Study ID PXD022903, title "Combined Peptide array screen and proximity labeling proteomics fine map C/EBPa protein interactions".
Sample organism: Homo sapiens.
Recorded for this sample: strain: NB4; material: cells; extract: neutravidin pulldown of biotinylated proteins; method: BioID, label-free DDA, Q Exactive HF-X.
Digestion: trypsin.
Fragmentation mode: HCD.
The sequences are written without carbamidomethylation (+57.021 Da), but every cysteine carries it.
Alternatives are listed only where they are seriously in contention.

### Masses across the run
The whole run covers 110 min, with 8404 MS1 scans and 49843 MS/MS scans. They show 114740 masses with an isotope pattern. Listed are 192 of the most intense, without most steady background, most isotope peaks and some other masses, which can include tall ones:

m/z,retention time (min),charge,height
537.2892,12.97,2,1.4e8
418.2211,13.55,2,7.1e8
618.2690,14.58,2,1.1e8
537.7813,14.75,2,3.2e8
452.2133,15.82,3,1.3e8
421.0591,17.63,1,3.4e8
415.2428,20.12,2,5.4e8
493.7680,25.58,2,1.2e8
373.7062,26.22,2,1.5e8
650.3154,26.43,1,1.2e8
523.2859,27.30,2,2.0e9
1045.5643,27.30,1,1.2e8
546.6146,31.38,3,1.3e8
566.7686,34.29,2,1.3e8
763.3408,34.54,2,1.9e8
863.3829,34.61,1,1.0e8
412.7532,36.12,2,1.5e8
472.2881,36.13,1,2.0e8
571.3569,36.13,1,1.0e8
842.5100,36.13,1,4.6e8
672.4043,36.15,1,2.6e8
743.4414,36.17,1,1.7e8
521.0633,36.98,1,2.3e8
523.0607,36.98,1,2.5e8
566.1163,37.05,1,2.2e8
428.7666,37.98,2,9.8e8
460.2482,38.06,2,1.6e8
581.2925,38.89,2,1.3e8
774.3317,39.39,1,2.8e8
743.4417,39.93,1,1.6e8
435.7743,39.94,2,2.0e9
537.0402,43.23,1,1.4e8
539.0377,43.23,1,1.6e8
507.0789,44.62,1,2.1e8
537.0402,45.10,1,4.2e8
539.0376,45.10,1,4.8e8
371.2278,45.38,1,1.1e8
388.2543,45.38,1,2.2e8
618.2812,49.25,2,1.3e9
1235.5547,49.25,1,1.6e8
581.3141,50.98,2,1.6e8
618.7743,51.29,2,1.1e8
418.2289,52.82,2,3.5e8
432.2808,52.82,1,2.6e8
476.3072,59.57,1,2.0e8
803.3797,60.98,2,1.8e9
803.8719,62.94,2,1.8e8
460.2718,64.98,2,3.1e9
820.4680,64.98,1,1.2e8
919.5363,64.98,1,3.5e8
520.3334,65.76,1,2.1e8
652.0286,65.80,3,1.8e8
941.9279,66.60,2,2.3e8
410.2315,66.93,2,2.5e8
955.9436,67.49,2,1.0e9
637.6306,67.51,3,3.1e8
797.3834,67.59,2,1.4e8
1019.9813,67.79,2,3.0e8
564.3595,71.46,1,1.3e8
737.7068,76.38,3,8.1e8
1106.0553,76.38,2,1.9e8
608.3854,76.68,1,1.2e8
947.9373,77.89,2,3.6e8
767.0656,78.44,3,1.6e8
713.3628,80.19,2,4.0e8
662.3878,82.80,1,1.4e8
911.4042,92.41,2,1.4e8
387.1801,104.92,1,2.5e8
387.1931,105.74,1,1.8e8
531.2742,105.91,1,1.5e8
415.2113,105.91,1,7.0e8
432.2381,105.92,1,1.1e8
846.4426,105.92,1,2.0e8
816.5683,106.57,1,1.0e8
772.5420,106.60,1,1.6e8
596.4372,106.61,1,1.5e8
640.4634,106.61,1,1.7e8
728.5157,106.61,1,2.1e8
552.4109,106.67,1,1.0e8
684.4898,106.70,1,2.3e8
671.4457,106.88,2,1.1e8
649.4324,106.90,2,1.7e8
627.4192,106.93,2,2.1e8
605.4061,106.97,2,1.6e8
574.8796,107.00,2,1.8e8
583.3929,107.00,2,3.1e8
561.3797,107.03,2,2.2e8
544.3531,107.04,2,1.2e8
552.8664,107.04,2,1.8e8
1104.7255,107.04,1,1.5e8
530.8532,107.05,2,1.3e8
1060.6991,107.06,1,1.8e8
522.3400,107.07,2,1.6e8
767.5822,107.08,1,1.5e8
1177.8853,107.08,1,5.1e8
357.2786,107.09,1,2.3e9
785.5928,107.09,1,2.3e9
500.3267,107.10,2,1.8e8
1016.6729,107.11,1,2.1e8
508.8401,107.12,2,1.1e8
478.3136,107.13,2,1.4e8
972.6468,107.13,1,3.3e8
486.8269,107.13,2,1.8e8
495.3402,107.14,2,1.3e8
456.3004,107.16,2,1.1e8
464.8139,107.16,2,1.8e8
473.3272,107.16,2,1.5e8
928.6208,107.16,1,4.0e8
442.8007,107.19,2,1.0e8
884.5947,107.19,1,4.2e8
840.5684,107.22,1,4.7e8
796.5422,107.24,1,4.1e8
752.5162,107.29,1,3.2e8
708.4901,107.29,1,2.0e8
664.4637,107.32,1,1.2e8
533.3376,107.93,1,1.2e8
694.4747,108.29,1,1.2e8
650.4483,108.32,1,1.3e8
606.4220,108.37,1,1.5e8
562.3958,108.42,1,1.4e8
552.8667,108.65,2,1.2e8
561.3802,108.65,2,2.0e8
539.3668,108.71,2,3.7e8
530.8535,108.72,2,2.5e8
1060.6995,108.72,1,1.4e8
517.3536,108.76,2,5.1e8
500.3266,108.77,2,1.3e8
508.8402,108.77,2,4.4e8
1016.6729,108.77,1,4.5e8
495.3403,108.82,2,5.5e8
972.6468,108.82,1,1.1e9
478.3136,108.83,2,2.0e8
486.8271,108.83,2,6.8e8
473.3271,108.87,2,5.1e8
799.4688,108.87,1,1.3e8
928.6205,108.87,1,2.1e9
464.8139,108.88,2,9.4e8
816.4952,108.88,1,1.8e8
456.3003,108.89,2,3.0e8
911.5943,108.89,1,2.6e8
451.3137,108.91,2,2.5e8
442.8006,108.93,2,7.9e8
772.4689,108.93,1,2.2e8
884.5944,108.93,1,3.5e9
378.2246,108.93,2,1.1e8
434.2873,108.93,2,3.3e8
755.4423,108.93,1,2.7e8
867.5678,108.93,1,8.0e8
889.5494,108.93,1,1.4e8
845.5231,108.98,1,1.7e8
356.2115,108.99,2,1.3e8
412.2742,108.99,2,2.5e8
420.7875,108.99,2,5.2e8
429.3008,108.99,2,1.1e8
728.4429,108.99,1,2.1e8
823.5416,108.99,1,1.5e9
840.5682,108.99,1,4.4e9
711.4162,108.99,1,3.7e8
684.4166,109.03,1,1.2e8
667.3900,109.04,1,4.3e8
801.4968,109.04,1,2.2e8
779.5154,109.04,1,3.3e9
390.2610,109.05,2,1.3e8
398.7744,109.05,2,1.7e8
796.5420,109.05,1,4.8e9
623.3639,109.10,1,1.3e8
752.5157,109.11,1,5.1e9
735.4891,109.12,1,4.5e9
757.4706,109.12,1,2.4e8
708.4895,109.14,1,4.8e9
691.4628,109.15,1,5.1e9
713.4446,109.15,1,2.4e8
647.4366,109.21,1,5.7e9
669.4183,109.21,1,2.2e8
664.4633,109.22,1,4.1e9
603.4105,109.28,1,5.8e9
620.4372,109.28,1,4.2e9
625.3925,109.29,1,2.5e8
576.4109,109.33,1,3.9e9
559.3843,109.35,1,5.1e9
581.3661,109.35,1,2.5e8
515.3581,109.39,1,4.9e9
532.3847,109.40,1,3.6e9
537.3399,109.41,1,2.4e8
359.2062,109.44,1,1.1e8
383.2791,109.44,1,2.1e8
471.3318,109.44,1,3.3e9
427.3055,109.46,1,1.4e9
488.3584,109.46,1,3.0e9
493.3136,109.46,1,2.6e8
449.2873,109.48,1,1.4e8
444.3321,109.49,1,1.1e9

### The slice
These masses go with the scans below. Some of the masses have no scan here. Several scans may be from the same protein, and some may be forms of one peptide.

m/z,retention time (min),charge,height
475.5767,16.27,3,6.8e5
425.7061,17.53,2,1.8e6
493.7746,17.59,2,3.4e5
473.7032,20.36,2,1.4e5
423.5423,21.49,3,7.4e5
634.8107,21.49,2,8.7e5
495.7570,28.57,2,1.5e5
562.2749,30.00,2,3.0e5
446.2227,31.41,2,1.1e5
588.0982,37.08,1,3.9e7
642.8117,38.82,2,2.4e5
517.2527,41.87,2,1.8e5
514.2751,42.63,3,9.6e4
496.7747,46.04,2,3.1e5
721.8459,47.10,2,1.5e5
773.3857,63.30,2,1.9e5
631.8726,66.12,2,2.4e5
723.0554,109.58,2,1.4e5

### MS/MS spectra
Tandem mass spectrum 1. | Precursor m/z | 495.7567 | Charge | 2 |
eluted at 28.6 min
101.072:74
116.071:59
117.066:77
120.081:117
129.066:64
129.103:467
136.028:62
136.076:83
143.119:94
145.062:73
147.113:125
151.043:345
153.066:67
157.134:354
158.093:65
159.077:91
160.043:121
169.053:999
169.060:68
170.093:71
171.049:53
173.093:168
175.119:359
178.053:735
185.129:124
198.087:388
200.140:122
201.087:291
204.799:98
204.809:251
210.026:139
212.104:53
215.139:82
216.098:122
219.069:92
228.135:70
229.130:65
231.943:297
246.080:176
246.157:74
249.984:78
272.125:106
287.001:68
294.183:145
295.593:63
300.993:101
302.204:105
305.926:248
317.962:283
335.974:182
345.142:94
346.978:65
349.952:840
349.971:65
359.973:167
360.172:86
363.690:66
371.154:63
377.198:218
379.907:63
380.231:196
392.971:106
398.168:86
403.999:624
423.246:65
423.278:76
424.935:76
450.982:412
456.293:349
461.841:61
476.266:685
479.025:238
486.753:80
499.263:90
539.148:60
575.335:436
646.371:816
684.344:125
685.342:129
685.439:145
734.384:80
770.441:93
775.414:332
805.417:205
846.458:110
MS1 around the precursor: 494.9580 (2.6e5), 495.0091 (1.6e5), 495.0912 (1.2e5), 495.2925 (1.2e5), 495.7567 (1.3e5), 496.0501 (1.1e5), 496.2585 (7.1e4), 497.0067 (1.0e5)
Fragment assignments: a2 117.066, b2 145.062, y1-NH3 158.093, y1 175.119, b3-H2O 198.087, b3 216.098, y2-NH3 229.130, y2 246.157, int. AEA 272.125, b4 345.142, y3-NH3 360.172, y3 377.198, b5-H2O 398.168, y4 476.266, precursor-H2O^2+ 486.753, y5 575.335, y6 646.371, y7 775.414, y8 846.458
Proposed sequence: GSAEAVVMAR (high)
Source protein: NEDD4-binding protein 1 (N4BP1, O75113)

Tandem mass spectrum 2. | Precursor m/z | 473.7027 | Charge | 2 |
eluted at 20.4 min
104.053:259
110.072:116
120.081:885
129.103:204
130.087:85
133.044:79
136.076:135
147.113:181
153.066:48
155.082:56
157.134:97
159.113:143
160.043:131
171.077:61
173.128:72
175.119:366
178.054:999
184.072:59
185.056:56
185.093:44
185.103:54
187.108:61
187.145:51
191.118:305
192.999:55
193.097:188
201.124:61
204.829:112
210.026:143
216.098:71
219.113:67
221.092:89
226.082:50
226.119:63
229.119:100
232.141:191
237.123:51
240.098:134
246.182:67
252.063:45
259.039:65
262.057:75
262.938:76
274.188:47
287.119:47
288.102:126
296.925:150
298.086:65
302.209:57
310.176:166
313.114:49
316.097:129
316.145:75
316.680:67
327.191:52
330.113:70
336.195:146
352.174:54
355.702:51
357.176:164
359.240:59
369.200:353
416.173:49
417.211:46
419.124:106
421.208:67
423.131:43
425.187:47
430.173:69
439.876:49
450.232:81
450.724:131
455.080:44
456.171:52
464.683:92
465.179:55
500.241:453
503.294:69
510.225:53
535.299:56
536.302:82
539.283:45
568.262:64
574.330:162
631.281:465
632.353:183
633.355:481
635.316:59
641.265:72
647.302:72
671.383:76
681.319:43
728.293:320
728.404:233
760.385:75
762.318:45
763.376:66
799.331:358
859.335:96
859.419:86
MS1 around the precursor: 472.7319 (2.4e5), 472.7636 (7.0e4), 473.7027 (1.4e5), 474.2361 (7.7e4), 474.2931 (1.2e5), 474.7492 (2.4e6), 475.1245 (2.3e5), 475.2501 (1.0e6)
Fragment assignments: Imm-F 120.081, y1-H2O 129.103, y1-NH3 130.087, Imm-C(cam) 133.044, Imm-Y 136.076, y1 147.113, a2 191.118, b2 219.113, y2 310.176, int. CEE 419.124, y3-H2O 421.208, y4 568.262, y5 728.293, y6 799.331
Proposed sequence: FACEEYK (high)
Source protein: Histone-lysine N-methyltransferase SETD2 (SETD2, Q9BYW2)

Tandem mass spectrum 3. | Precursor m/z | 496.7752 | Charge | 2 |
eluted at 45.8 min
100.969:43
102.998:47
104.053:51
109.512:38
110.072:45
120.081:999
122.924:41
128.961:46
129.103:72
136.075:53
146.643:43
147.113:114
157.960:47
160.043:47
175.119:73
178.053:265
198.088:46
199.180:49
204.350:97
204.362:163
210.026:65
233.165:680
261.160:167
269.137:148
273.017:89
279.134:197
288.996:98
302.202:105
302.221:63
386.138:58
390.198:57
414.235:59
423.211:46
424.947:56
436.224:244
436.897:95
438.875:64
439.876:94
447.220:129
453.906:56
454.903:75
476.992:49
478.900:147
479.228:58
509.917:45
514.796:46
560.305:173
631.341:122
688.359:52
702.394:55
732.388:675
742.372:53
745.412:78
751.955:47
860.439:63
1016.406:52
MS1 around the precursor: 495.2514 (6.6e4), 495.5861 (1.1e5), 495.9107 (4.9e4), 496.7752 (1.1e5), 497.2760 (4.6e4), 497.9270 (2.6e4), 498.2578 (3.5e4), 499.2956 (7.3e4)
Fragment assignments: Imm-F 120.081, y1-H2O 129.103, y1 147.113, a2 233.165, b2 261.160, y3 390.198, y8-H2O^2+ 414.235, y4 447.220, y5 560.305, y6 631.341, y7 732.388
Proposed sequence: FLTALGNEK (high)
Source protein: Histone-lysine N-methyltransferase SETD2 (SETD2, Q9BYW2)

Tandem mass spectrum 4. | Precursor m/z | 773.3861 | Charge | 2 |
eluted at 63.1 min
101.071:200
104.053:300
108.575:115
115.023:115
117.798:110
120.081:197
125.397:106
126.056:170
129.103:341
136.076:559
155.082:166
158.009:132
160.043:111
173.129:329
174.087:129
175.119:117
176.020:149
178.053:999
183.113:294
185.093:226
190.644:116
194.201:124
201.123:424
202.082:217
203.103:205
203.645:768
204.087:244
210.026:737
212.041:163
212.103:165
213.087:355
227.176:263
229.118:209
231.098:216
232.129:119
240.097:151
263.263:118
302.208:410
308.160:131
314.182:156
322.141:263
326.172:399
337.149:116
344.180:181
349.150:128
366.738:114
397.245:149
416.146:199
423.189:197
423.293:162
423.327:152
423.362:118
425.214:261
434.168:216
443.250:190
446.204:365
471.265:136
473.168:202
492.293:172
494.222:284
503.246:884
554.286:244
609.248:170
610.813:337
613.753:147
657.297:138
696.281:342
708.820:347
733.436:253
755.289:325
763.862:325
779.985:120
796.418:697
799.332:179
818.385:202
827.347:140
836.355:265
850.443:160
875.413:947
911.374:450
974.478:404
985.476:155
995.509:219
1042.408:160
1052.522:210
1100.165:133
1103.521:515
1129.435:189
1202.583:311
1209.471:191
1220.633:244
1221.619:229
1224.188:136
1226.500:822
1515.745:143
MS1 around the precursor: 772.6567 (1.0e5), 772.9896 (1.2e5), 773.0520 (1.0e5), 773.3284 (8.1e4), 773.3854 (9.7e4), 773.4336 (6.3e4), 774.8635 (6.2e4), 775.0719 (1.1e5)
Fragment assignments: y1-H2O 129.103, a2 203.103, b2-H2O 213.087, b2 231.098, b3-H2O 326.172, b3 344.180, b4 443.250, y5 503.246, b5-H2O 554.286, y8 818.385, y9 875.413, y10 974.478, y11 1103.521, y12 1202.583
Proposed sequence: ETIVEVGSDLPDSGK (high)
Source protein: Histone-lysine N-methyltransferase SETD2 (SETD2, Q9BYW2)
Probable second peptide in the scan: NSMTPNPGYQPSMNTSDMMGR/3 at m/z 772.66, with y1 175.119, b2 202.082, b4 434.168, y4 494.222, y5 609.248, y6 696.281, y8 911.374, y9 1042.408, y11 1226.500

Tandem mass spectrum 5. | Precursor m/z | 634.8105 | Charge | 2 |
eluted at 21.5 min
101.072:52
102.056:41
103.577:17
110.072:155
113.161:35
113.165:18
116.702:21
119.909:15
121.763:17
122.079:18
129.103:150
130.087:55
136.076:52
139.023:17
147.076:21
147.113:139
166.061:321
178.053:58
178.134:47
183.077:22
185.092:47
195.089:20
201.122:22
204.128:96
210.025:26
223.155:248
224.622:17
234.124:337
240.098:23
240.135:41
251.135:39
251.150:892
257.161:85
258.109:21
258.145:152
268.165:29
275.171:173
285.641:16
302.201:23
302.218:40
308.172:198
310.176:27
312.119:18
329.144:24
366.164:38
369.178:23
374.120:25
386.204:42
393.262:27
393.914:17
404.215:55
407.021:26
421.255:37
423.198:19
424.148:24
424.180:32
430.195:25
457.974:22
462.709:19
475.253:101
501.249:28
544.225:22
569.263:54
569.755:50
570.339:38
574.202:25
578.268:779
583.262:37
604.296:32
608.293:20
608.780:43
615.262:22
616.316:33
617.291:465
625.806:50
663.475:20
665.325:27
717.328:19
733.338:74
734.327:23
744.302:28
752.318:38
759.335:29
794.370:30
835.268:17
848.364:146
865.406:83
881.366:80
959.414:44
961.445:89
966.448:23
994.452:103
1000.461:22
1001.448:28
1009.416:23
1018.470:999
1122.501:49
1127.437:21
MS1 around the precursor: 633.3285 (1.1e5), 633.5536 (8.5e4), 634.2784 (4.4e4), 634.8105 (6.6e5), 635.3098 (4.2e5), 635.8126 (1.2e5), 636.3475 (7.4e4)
Fragment assignments: Imm-Q 101.072, Imm-E 102.056, Imm-H 110.072, y1-H2O 129.103, y1-NH3 130.087, y1 147.113, int. HG 195.089, a2 223.155, int. EQ-H2O 240.098, b2 251.150, y2-H2O 257.161, int. EQ 258.109, y2-NH3 258.145, y2 275.171, b3 308.172, int. AEQ 329.144, int. DEE 374.120, y3-H2O 386.204, a4 393.262, y3 404.215, b4 421.255, int. HGLD 423.198, y4 475.253, y10-H2O^2+ 569.263, y10-NH3^2+ 569.755, y10^2+ 578.268, y5 604.296, precursor-H2O^2+ 625.806, b6 665.325, y6 733.338, b7 794.370, y7 848.364, b8 865.406, y8 961.445, a9 966.448, b9 994.452, y9-H2O 1000.461, y9-NH3 1001.448, y9 1018.470, b10 1122.501
Proposed sequence: LHGLDEEAEQK (high)
Source protein: DNA replication licensing factor MCM4 (MCM4, P33991)

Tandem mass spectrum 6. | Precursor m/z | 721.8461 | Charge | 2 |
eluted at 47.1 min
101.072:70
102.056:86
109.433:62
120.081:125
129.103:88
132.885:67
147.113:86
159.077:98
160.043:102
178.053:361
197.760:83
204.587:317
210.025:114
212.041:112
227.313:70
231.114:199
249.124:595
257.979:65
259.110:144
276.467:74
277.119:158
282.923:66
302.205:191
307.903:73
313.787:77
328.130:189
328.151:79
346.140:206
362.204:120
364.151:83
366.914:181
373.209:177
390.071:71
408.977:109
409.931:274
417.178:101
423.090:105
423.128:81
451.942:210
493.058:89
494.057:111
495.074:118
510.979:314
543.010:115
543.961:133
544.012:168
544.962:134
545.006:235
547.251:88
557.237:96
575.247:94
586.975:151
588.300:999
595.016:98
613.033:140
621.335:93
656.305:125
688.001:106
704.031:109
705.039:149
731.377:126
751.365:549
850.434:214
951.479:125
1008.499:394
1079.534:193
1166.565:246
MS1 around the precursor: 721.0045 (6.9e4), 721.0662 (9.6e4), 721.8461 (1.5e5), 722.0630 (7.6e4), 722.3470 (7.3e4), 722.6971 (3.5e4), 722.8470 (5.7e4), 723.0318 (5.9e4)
Fragment assignments: a1 102.056, Imm-F 120.081, y1-H2O 129.103, y1 147.113, int. SA 159.077, a2 249.124, b2-H2O 259.110, b2 277.119, int. PET 328.151, b3-H2O 346.140, y3 362.204, b3 364.151, b4-H2O 417.178, b6-H2O 575.247, y5 588.300, y6 751.365, y7 850.434, y8 951.479, y9 1008.499, y10 1079.534, y11 1166.565
Proposed sequence: EFSAGTVYPETNK (high)
Source protein: NEDD4-binding protein 1 (N4BP1, O75113)

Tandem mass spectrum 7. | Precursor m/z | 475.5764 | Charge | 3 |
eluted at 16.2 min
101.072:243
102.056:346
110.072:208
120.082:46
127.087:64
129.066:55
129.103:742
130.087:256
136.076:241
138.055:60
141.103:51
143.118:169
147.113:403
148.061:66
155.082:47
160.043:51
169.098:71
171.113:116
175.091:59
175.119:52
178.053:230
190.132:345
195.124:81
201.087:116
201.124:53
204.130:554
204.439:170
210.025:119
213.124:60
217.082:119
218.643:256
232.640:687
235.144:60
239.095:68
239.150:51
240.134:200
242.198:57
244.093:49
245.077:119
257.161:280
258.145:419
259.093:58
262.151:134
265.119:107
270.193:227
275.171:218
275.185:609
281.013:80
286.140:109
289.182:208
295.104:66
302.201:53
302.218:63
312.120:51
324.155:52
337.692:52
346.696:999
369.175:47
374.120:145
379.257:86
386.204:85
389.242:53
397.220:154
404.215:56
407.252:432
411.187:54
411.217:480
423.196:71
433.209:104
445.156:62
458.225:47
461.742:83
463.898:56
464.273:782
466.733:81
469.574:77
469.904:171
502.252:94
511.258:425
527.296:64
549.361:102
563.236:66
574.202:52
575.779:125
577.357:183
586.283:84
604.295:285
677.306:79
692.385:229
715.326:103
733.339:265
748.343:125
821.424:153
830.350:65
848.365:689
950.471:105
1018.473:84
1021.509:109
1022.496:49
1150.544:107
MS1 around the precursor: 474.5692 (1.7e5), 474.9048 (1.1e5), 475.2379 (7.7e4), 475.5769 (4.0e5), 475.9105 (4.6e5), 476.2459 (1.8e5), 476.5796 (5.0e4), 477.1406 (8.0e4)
Relative to scan 5, the neutral mass is about 156.10 Da heavier. Shared peaks include that scan's y1, y2, y3, y5, y6, y7 and y9. Shifted by that mass: scan 5's b2 to 407.252 (b3 here), b3 to 464.273 (b4 here), b4 to 577.357 (b5 here), b6 to 821.424 (b7 here), b7 to 950.471 (b8 here).
Fragment assignments: Imm-Q 101.072, Imm-E 102.056, Imm-H 110.072, b2-NH3^2+ 127.087, y1-H2O 129.103, y1-NH3 130.087, int. GL-CO 143.118, y1 147.113, int. GL 171.113, b3-H2O^2+ 195.124, int. EA 201.087, b3^2+ 204.130, int. DE-CO 217.082, b4^2+ 232.640, a2 242.198, int. DE 245.077, y2-H2O 257.161, y2-NH3 258.145, int. EE 259.093, b2 270.193, y2 275.171, int. GLD 286.140, b5^2+ 289.182, b6-H2O^2+ 337.692, b6^2+ 346.696, int. DEE 374.120, a3 379.257, y3-H2O 386.204, b3-H2O 389.242, y3 404.215, b3 407.252, b7^2+ 411.217, int. HGLD 423.196, int. DEEA 445.156, y4-NH3 458.225, b4 464.273, b8-H2O^2+ 466.733, precursor-H2O^3+ 469.574, precursor-NH3^3+ 469.904, b9-H2O^2+ 502.252, b9^2+ 511.258, a5 549.361, b10^2+ 575.779, b5 577.357, y5-H2O 586.283, y5 604.295, b6 692.385, y6-H2O 715.326, y6 733.339, b7 821.424, y7-H2O 830.350, y7 848.365, b8 950.471, y9 1018.473, b9 1021.509, b10 1150.544
Proposed sequence: RLHGLDEEAEQK (high)
Source protein: DNA replication licensing factor MCM4 (MCM4, P33991)

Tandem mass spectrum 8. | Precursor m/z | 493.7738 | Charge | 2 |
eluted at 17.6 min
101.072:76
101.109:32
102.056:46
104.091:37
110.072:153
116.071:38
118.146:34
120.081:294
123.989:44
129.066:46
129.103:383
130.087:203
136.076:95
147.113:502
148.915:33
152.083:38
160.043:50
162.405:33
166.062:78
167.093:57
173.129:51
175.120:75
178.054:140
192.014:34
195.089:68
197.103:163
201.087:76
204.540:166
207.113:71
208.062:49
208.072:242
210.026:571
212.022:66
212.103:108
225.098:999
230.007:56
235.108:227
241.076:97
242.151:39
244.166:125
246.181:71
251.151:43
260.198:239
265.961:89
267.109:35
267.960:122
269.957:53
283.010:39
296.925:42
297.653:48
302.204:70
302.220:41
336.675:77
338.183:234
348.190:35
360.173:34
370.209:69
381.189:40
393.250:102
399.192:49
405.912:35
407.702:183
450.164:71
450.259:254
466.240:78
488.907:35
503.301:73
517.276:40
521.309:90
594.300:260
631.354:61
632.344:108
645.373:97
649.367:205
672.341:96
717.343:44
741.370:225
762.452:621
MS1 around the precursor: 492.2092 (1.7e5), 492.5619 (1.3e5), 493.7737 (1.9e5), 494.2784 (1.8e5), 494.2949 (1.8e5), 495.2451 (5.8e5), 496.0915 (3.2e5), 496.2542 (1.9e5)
Fragment assignments: Imm-Q 101.072, Imm-K 101.109, Imm-H 110.072, Imm-F 120.081, y1-H2O 129.103, y1-NH3 130.087, y1 147.113, a2 197.103, b2 225.098, int. IQ 242.151, y2 246.181, int. HI 251.151, b5^2+ 297.653, b3 338.183, int. IQQ 370.209, y3 393.250, y7^2+ 450.259, b4 466.240, y4-H2O 503.301, int. IQQF 517.276, y4 521.309, b5 594.300, y5-NH3 632.344, y5 649.367, b6 741.370, y6 762.452
Proposed sequence: SHIQQFVK (high)
Source protein: NEDD4-binding protein 1 (N4BP1, O75113)

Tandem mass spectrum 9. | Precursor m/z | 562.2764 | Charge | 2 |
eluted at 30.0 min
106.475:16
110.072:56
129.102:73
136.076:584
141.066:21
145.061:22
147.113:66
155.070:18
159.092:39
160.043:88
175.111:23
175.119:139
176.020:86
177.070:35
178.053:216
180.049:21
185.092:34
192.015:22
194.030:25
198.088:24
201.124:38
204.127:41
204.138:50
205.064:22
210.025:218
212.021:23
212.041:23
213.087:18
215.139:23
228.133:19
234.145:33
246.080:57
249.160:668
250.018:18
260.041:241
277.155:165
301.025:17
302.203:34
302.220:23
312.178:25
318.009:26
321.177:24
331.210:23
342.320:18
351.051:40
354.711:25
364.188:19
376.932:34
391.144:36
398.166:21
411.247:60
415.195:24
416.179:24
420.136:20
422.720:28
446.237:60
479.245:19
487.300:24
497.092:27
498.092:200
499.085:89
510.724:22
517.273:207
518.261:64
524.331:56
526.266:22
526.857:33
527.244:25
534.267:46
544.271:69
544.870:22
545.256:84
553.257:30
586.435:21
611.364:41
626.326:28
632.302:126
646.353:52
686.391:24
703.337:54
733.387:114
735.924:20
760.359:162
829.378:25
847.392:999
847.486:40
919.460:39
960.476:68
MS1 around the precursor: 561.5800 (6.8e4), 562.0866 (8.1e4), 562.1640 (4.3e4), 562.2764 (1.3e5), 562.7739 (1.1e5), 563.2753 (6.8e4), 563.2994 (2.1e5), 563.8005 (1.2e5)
Fragment assignments: Imm-Y 136.076, int. SG 145.061, y1 175.119, int. LS 201.124, int. AGV 228.133, a2 249.160, b2 277.155, b3 364.188, y9-H2O^2+ 415.195, y4 446.237, y5 517.273, y6 632.302, y7 703.337, y8 760.359, y9-H2O 829.378, y9 847.392, y10 960.476
Proposed sequence: YLSGADAGVDR (fairly high)
Source protein: BUD13 homolog (BUD13, Q9BRD0)

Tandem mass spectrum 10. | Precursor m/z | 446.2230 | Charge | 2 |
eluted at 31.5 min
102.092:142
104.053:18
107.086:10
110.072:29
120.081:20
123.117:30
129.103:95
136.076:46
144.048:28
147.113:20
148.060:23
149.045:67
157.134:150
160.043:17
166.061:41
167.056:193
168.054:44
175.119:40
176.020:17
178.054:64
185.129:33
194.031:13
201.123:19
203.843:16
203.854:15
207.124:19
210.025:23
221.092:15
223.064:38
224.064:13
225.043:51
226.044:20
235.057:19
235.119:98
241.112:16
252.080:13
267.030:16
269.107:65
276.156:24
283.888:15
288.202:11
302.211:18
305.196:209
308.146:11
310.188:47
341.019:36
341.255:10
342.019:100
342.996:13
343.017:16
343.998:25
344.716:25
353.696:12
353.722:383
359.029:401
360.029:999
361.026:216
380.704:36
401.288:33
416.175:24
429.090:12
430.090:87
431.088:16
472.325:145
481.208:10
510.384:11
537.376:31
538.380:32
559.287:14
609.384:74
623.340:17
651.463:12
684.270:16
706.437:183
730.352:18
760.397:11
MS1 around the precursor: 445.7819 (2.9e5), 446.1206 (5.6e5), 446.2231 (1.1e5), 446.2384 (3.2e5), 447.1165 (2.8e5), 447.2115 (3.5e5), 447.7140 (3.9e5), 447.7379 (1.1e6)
Fragment assignments: Imm-M 104.053, Imm-H 110.072, Imm-F 120.081, y1 148.060, a2 241.112, b2 269.107, y2 276.156, y6^2+ 380.704, b3 416.175, y5 623.340, y6 760.397
Proposed sequence: MHFSLKE (fairly high)
Source protein: General transcription factor IIF subunit 1 (GTF2F1, P35269)

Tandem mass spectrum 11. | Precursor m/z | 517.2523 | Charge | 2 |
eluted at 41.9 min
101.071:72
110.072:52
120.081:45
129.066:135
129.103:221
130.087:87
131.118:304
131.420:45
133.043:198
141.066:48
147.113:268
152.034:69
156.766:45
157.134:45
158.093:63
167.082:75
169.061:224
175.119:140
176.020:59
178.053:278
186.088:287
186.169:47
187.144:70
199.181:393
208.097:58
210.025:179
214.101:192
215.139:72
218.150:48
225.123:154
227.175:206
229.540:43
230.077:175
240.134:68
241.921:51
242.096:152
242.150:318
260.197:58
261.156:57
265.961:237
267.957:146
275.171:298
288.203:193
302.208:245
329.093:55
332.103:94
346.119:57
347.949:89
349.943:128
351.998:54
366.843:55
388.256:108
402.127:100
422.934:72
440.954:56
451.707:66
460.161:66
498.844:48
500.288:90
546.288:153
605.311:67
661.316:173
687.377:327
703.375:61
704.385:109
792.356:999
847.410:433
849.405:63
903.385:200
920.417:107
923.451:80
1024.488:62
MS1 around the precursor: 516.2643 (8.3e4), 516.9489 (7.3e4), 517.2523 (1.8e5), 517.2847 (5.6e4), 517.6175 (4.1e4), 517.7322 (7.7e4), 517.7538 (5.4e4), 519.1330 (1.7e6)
Fragment assignments: Imm-Q 101.071, y1-NH3 158.093, y1 175.119, b2-NH3 225.123, b2 242.150, y2 288.203, y7-H2O^2+ 451.707, y4 546.288, y5 661.316, y6 792.356, y7-NH3 903.385, y7 920.417
Proposed sequence: LQMDEELR (high)
Source protein: Genetic suppressor element 1 (GSE1, Q14687)

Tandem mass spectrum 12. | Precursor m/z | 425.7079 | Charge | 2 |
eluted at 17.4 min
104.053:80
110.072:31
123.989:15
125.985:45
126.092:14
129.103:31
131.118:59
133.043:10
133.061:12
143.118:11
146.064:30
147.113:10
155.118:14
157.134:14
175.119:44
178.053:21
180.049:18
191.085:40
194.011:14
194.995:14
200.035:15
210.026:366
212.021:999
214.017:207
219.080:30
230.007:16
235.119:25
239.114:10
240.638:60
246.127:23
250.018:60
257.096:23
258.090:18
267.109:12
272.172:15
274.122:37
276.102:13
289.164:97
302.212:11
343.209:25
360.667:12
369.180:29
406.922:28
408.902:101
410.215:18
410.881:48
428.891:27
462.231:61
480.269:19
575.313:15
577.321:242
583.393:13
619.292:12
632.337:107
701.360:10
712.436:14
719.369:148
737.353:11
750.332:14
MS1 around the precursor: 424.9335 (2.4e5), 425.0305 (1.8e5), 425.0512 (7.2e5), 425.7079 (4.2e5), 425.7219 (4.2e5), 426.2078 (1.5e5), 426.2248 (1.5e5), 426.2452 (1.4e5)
Fragment assignments: Imm-M 104.053, y1 175.119, a2 191.085, b2 219.080, b3-H2O 258.090, b3 276.102, y4 462.231, y5 575.313, y6 632.337, y7-H2O 701.360, y7 719.369
Proposed sequence: MSGLSAER (high)
Source protein: Genetic suppressor element 1 (GSE1, Q14687)

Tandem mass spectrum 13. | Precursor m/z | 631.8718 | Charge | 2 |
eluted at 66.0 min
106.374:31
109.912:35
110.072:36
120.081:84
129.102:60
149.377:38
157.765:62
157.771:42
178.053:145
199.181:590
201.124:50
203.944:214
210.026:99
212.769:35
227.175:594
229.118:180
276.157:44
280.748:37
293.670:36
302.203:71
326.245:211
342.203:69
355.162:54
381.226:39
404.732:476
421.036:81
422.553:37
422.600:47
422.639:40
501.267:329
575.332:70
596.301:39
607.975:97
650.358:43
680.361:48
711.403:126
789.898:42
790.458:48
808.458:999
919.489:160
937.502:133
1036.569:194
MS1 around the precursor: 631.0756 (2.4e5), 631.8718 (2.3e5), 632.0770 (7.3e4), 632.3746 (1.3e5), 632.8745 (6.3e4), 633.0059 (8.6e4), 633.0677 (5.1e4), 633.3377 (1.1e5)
Fragment assignments: y1-H2O 129.102, a2 199.181, int. VE-CO 201.124, b2 227.175, int. VE 229.118, y2 276.157, b3 326.245, int. IVE 342.203, int. PQE 355.162, y7^2+ 404.732, y4 501.267, y10^2+ 575.332, y6 711.403, y7 808.458, y8-H2O 919.489, y8 937.502, y9 1036.569
Proposed sequence: LIVEPPLPQEK (high)
Source protein: Genetic suppressor element 1 (GSE1, Q14687)

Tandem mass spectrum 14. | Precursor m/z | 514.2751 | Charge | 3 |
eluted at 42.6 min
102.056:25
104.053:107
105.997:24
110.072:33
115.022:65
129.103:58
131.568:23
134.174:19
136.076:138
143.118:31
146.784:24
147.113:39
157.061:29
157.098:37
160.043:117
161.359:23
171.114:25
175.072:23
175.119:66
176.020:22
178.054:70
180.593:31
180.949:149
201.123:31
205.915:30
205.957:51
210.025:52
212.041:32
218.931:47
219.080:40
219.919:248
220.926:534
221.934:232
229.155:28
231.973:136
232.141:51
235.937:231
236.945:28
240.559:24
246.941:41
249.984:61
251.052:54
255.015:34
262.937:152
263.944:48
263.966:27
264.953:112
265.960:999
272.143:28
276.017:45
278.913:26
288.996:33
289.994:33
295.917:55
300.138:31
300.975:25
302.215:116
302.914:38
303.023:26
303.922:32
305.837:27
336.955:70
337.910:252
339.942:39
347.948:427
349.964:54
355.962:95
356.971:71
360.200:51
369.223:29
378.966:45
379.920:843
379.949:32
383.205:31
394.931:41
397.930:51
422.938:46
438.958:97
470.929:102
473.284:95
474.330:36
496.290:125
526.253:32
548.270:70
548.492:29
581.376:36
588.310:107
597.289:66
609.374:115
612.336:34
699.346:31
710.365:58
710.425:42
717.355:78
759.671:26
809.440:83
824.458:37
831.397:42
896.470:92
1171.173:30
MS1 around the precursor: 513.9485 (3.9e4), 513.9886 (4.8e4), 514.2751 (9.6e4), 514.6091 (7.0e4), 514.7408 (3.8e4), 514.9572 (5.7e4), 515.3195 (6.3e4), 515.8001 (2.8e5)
Fragment assignments: Imm-E 102.056, y1 175.119, y2 232.141, y3 360.200, b3 383.205, y4 473.284, b4 496.290, b9-NH3^2+ 526.253, a5 581.376, y5 588.310, b5 609.374, y6-H2O 699.346, b6 710.425, y6 717.355, b7 824.458, y7 831.397
Proposed sequence: RPELLTNEDLQGR (fairly high)
Source protein: Protein arginine N-methyltransferase 7 (PRMT7, Q9NVM4)

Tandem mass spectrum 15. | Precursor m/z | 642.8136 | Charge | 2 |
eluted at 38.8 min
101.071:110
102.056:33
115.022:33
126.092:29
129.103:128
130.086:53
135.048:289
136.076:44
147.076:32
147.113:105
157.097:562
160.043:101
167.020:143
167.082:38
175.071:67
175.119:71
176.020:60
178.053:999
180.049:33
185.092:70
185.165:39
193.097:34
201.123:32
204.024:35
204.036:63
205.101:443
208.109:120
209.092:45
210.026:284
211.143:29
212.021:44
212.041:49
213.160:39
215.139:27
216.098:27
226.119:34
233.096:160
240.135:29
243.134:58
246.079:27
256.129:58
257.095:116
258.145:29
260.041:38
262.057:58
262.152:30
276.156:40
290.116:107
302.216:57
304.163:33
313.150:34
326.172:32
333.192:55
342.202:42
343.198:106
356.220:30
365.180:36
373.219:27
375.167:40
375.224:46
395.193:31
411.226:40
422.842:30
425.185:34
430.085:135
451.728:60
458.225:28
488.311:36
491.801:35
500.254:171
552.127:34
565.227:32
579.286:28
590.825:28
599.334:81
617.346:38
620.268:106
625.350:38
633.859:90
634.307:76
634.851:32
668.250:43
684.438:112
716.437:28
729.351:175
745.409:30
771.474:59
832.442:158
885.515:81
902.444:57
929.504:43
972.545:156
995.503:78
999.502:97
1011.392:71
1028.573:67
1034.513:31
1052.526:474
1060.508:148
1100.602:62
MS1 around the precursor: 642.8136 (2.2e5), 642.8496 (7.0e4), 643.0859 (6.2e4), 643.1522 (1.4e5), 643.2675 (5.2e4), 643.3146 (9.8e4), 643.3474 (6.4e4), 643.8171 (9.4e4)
Fragment assignments: Imm-Q 101.071, Imm-E 102.056, y1-H2O 129.103, y1-NH3 130.086, Imm-Y 136.076, y1 147.113, a2 205.101, b2 233.096, y2-H2O 258.145, y2 276.156, b3 290.116, int. EIV 342.202, y3 375.224, int. SQEI 458.225, y4 488.311, y5 617.346, y6 745.409, y7 832.442, y8 995.503, y9-H2O 1034.513, y9 1052.526
Proposed sequence: TMGYSQEIVEK (high)
Source protein: NEDD4-binding protein 1 (N4BP1, O75113)

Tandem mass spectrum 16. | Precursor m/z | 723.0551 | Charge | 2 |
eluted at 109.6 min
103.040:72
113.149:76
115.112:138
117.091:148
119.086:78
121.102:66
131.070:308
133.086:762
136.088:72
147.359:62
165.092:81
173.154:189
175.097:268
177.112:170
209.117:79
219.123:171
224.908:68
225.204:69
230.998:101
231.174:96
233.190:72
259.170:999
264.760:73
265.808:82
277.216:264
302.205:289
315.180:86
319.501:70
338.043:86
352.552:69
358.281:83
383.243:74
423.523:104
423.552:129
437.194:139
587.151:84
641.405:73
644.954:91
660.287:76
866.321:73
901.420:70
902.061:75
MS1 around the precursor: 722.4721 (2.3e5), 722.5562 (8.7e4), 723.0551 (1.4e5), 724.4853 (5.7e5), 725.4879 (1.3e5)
Fragment assignments: nothing assigned
Proposed sequence: no reliable match

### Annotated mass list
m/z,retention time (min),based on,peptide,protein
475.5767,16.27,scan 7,RLHGLDEEAEQK,MCM4
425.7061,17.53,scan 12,MSGLSAER,GSE1
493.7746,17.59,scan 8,SHIQQFVK,N4BP1
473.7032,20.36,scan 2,FACEEYK,SETD2
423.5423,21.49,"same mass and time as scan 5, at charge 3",LHGLDEEAEQK,MCM4
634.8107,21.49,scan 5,LHGLDEEAEQK,MCM4
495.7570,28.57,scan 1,GSAEAVVMAR,N4BP1
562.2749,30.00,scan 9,YLSGADAGVDR,BUD13
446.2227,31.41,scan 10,MHFSLKE,GTF2F1
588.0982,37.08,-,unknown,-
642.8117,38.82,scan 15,TMGYSQEIVEK,N4BP1
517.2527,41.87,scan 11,LQMDEELR,GSE1
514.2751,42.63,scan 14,RPELLTNEDLQGR,PRMT7
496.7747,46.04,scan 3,FLTALGNEK,SETD2
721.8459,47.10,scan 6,EFSAGTVYPETNK,N4BP1
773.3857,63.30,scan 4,ETIVEVGSDLPDSGK,SETD2
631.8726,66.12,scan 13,LIVEPPLPQEK,GSE1
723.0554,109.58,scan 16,unknown,-

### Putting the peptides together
- Scans 1, 6, 8 and 15: 4 peptides of NEDD4-binding protein 1 (N4BP1, O75113). These scans cover residues 122-139, 356-366 and 396-408 of its 896 residues.
- Scans 2, 3 and 4: 3 peptides of Histone-lysine N-methyltransferase SETD2 (SETD2, Q9BYW2). These scans cover residues 88-96, 847-853 and 927-941 of its 2564 residues.
- Scans 5 and 7: 2 peptides of DNA replication licensing factor MCM4 (MCM4, P33991). These scans cover residues 428-439 of its 863 residues.
- Scans 11, 12 and 13: 3 peptides of Genetic suppressor element 1 (GSE1, Q14687). These scans cover residues 156-166 and 323-338 of its 1217 residues.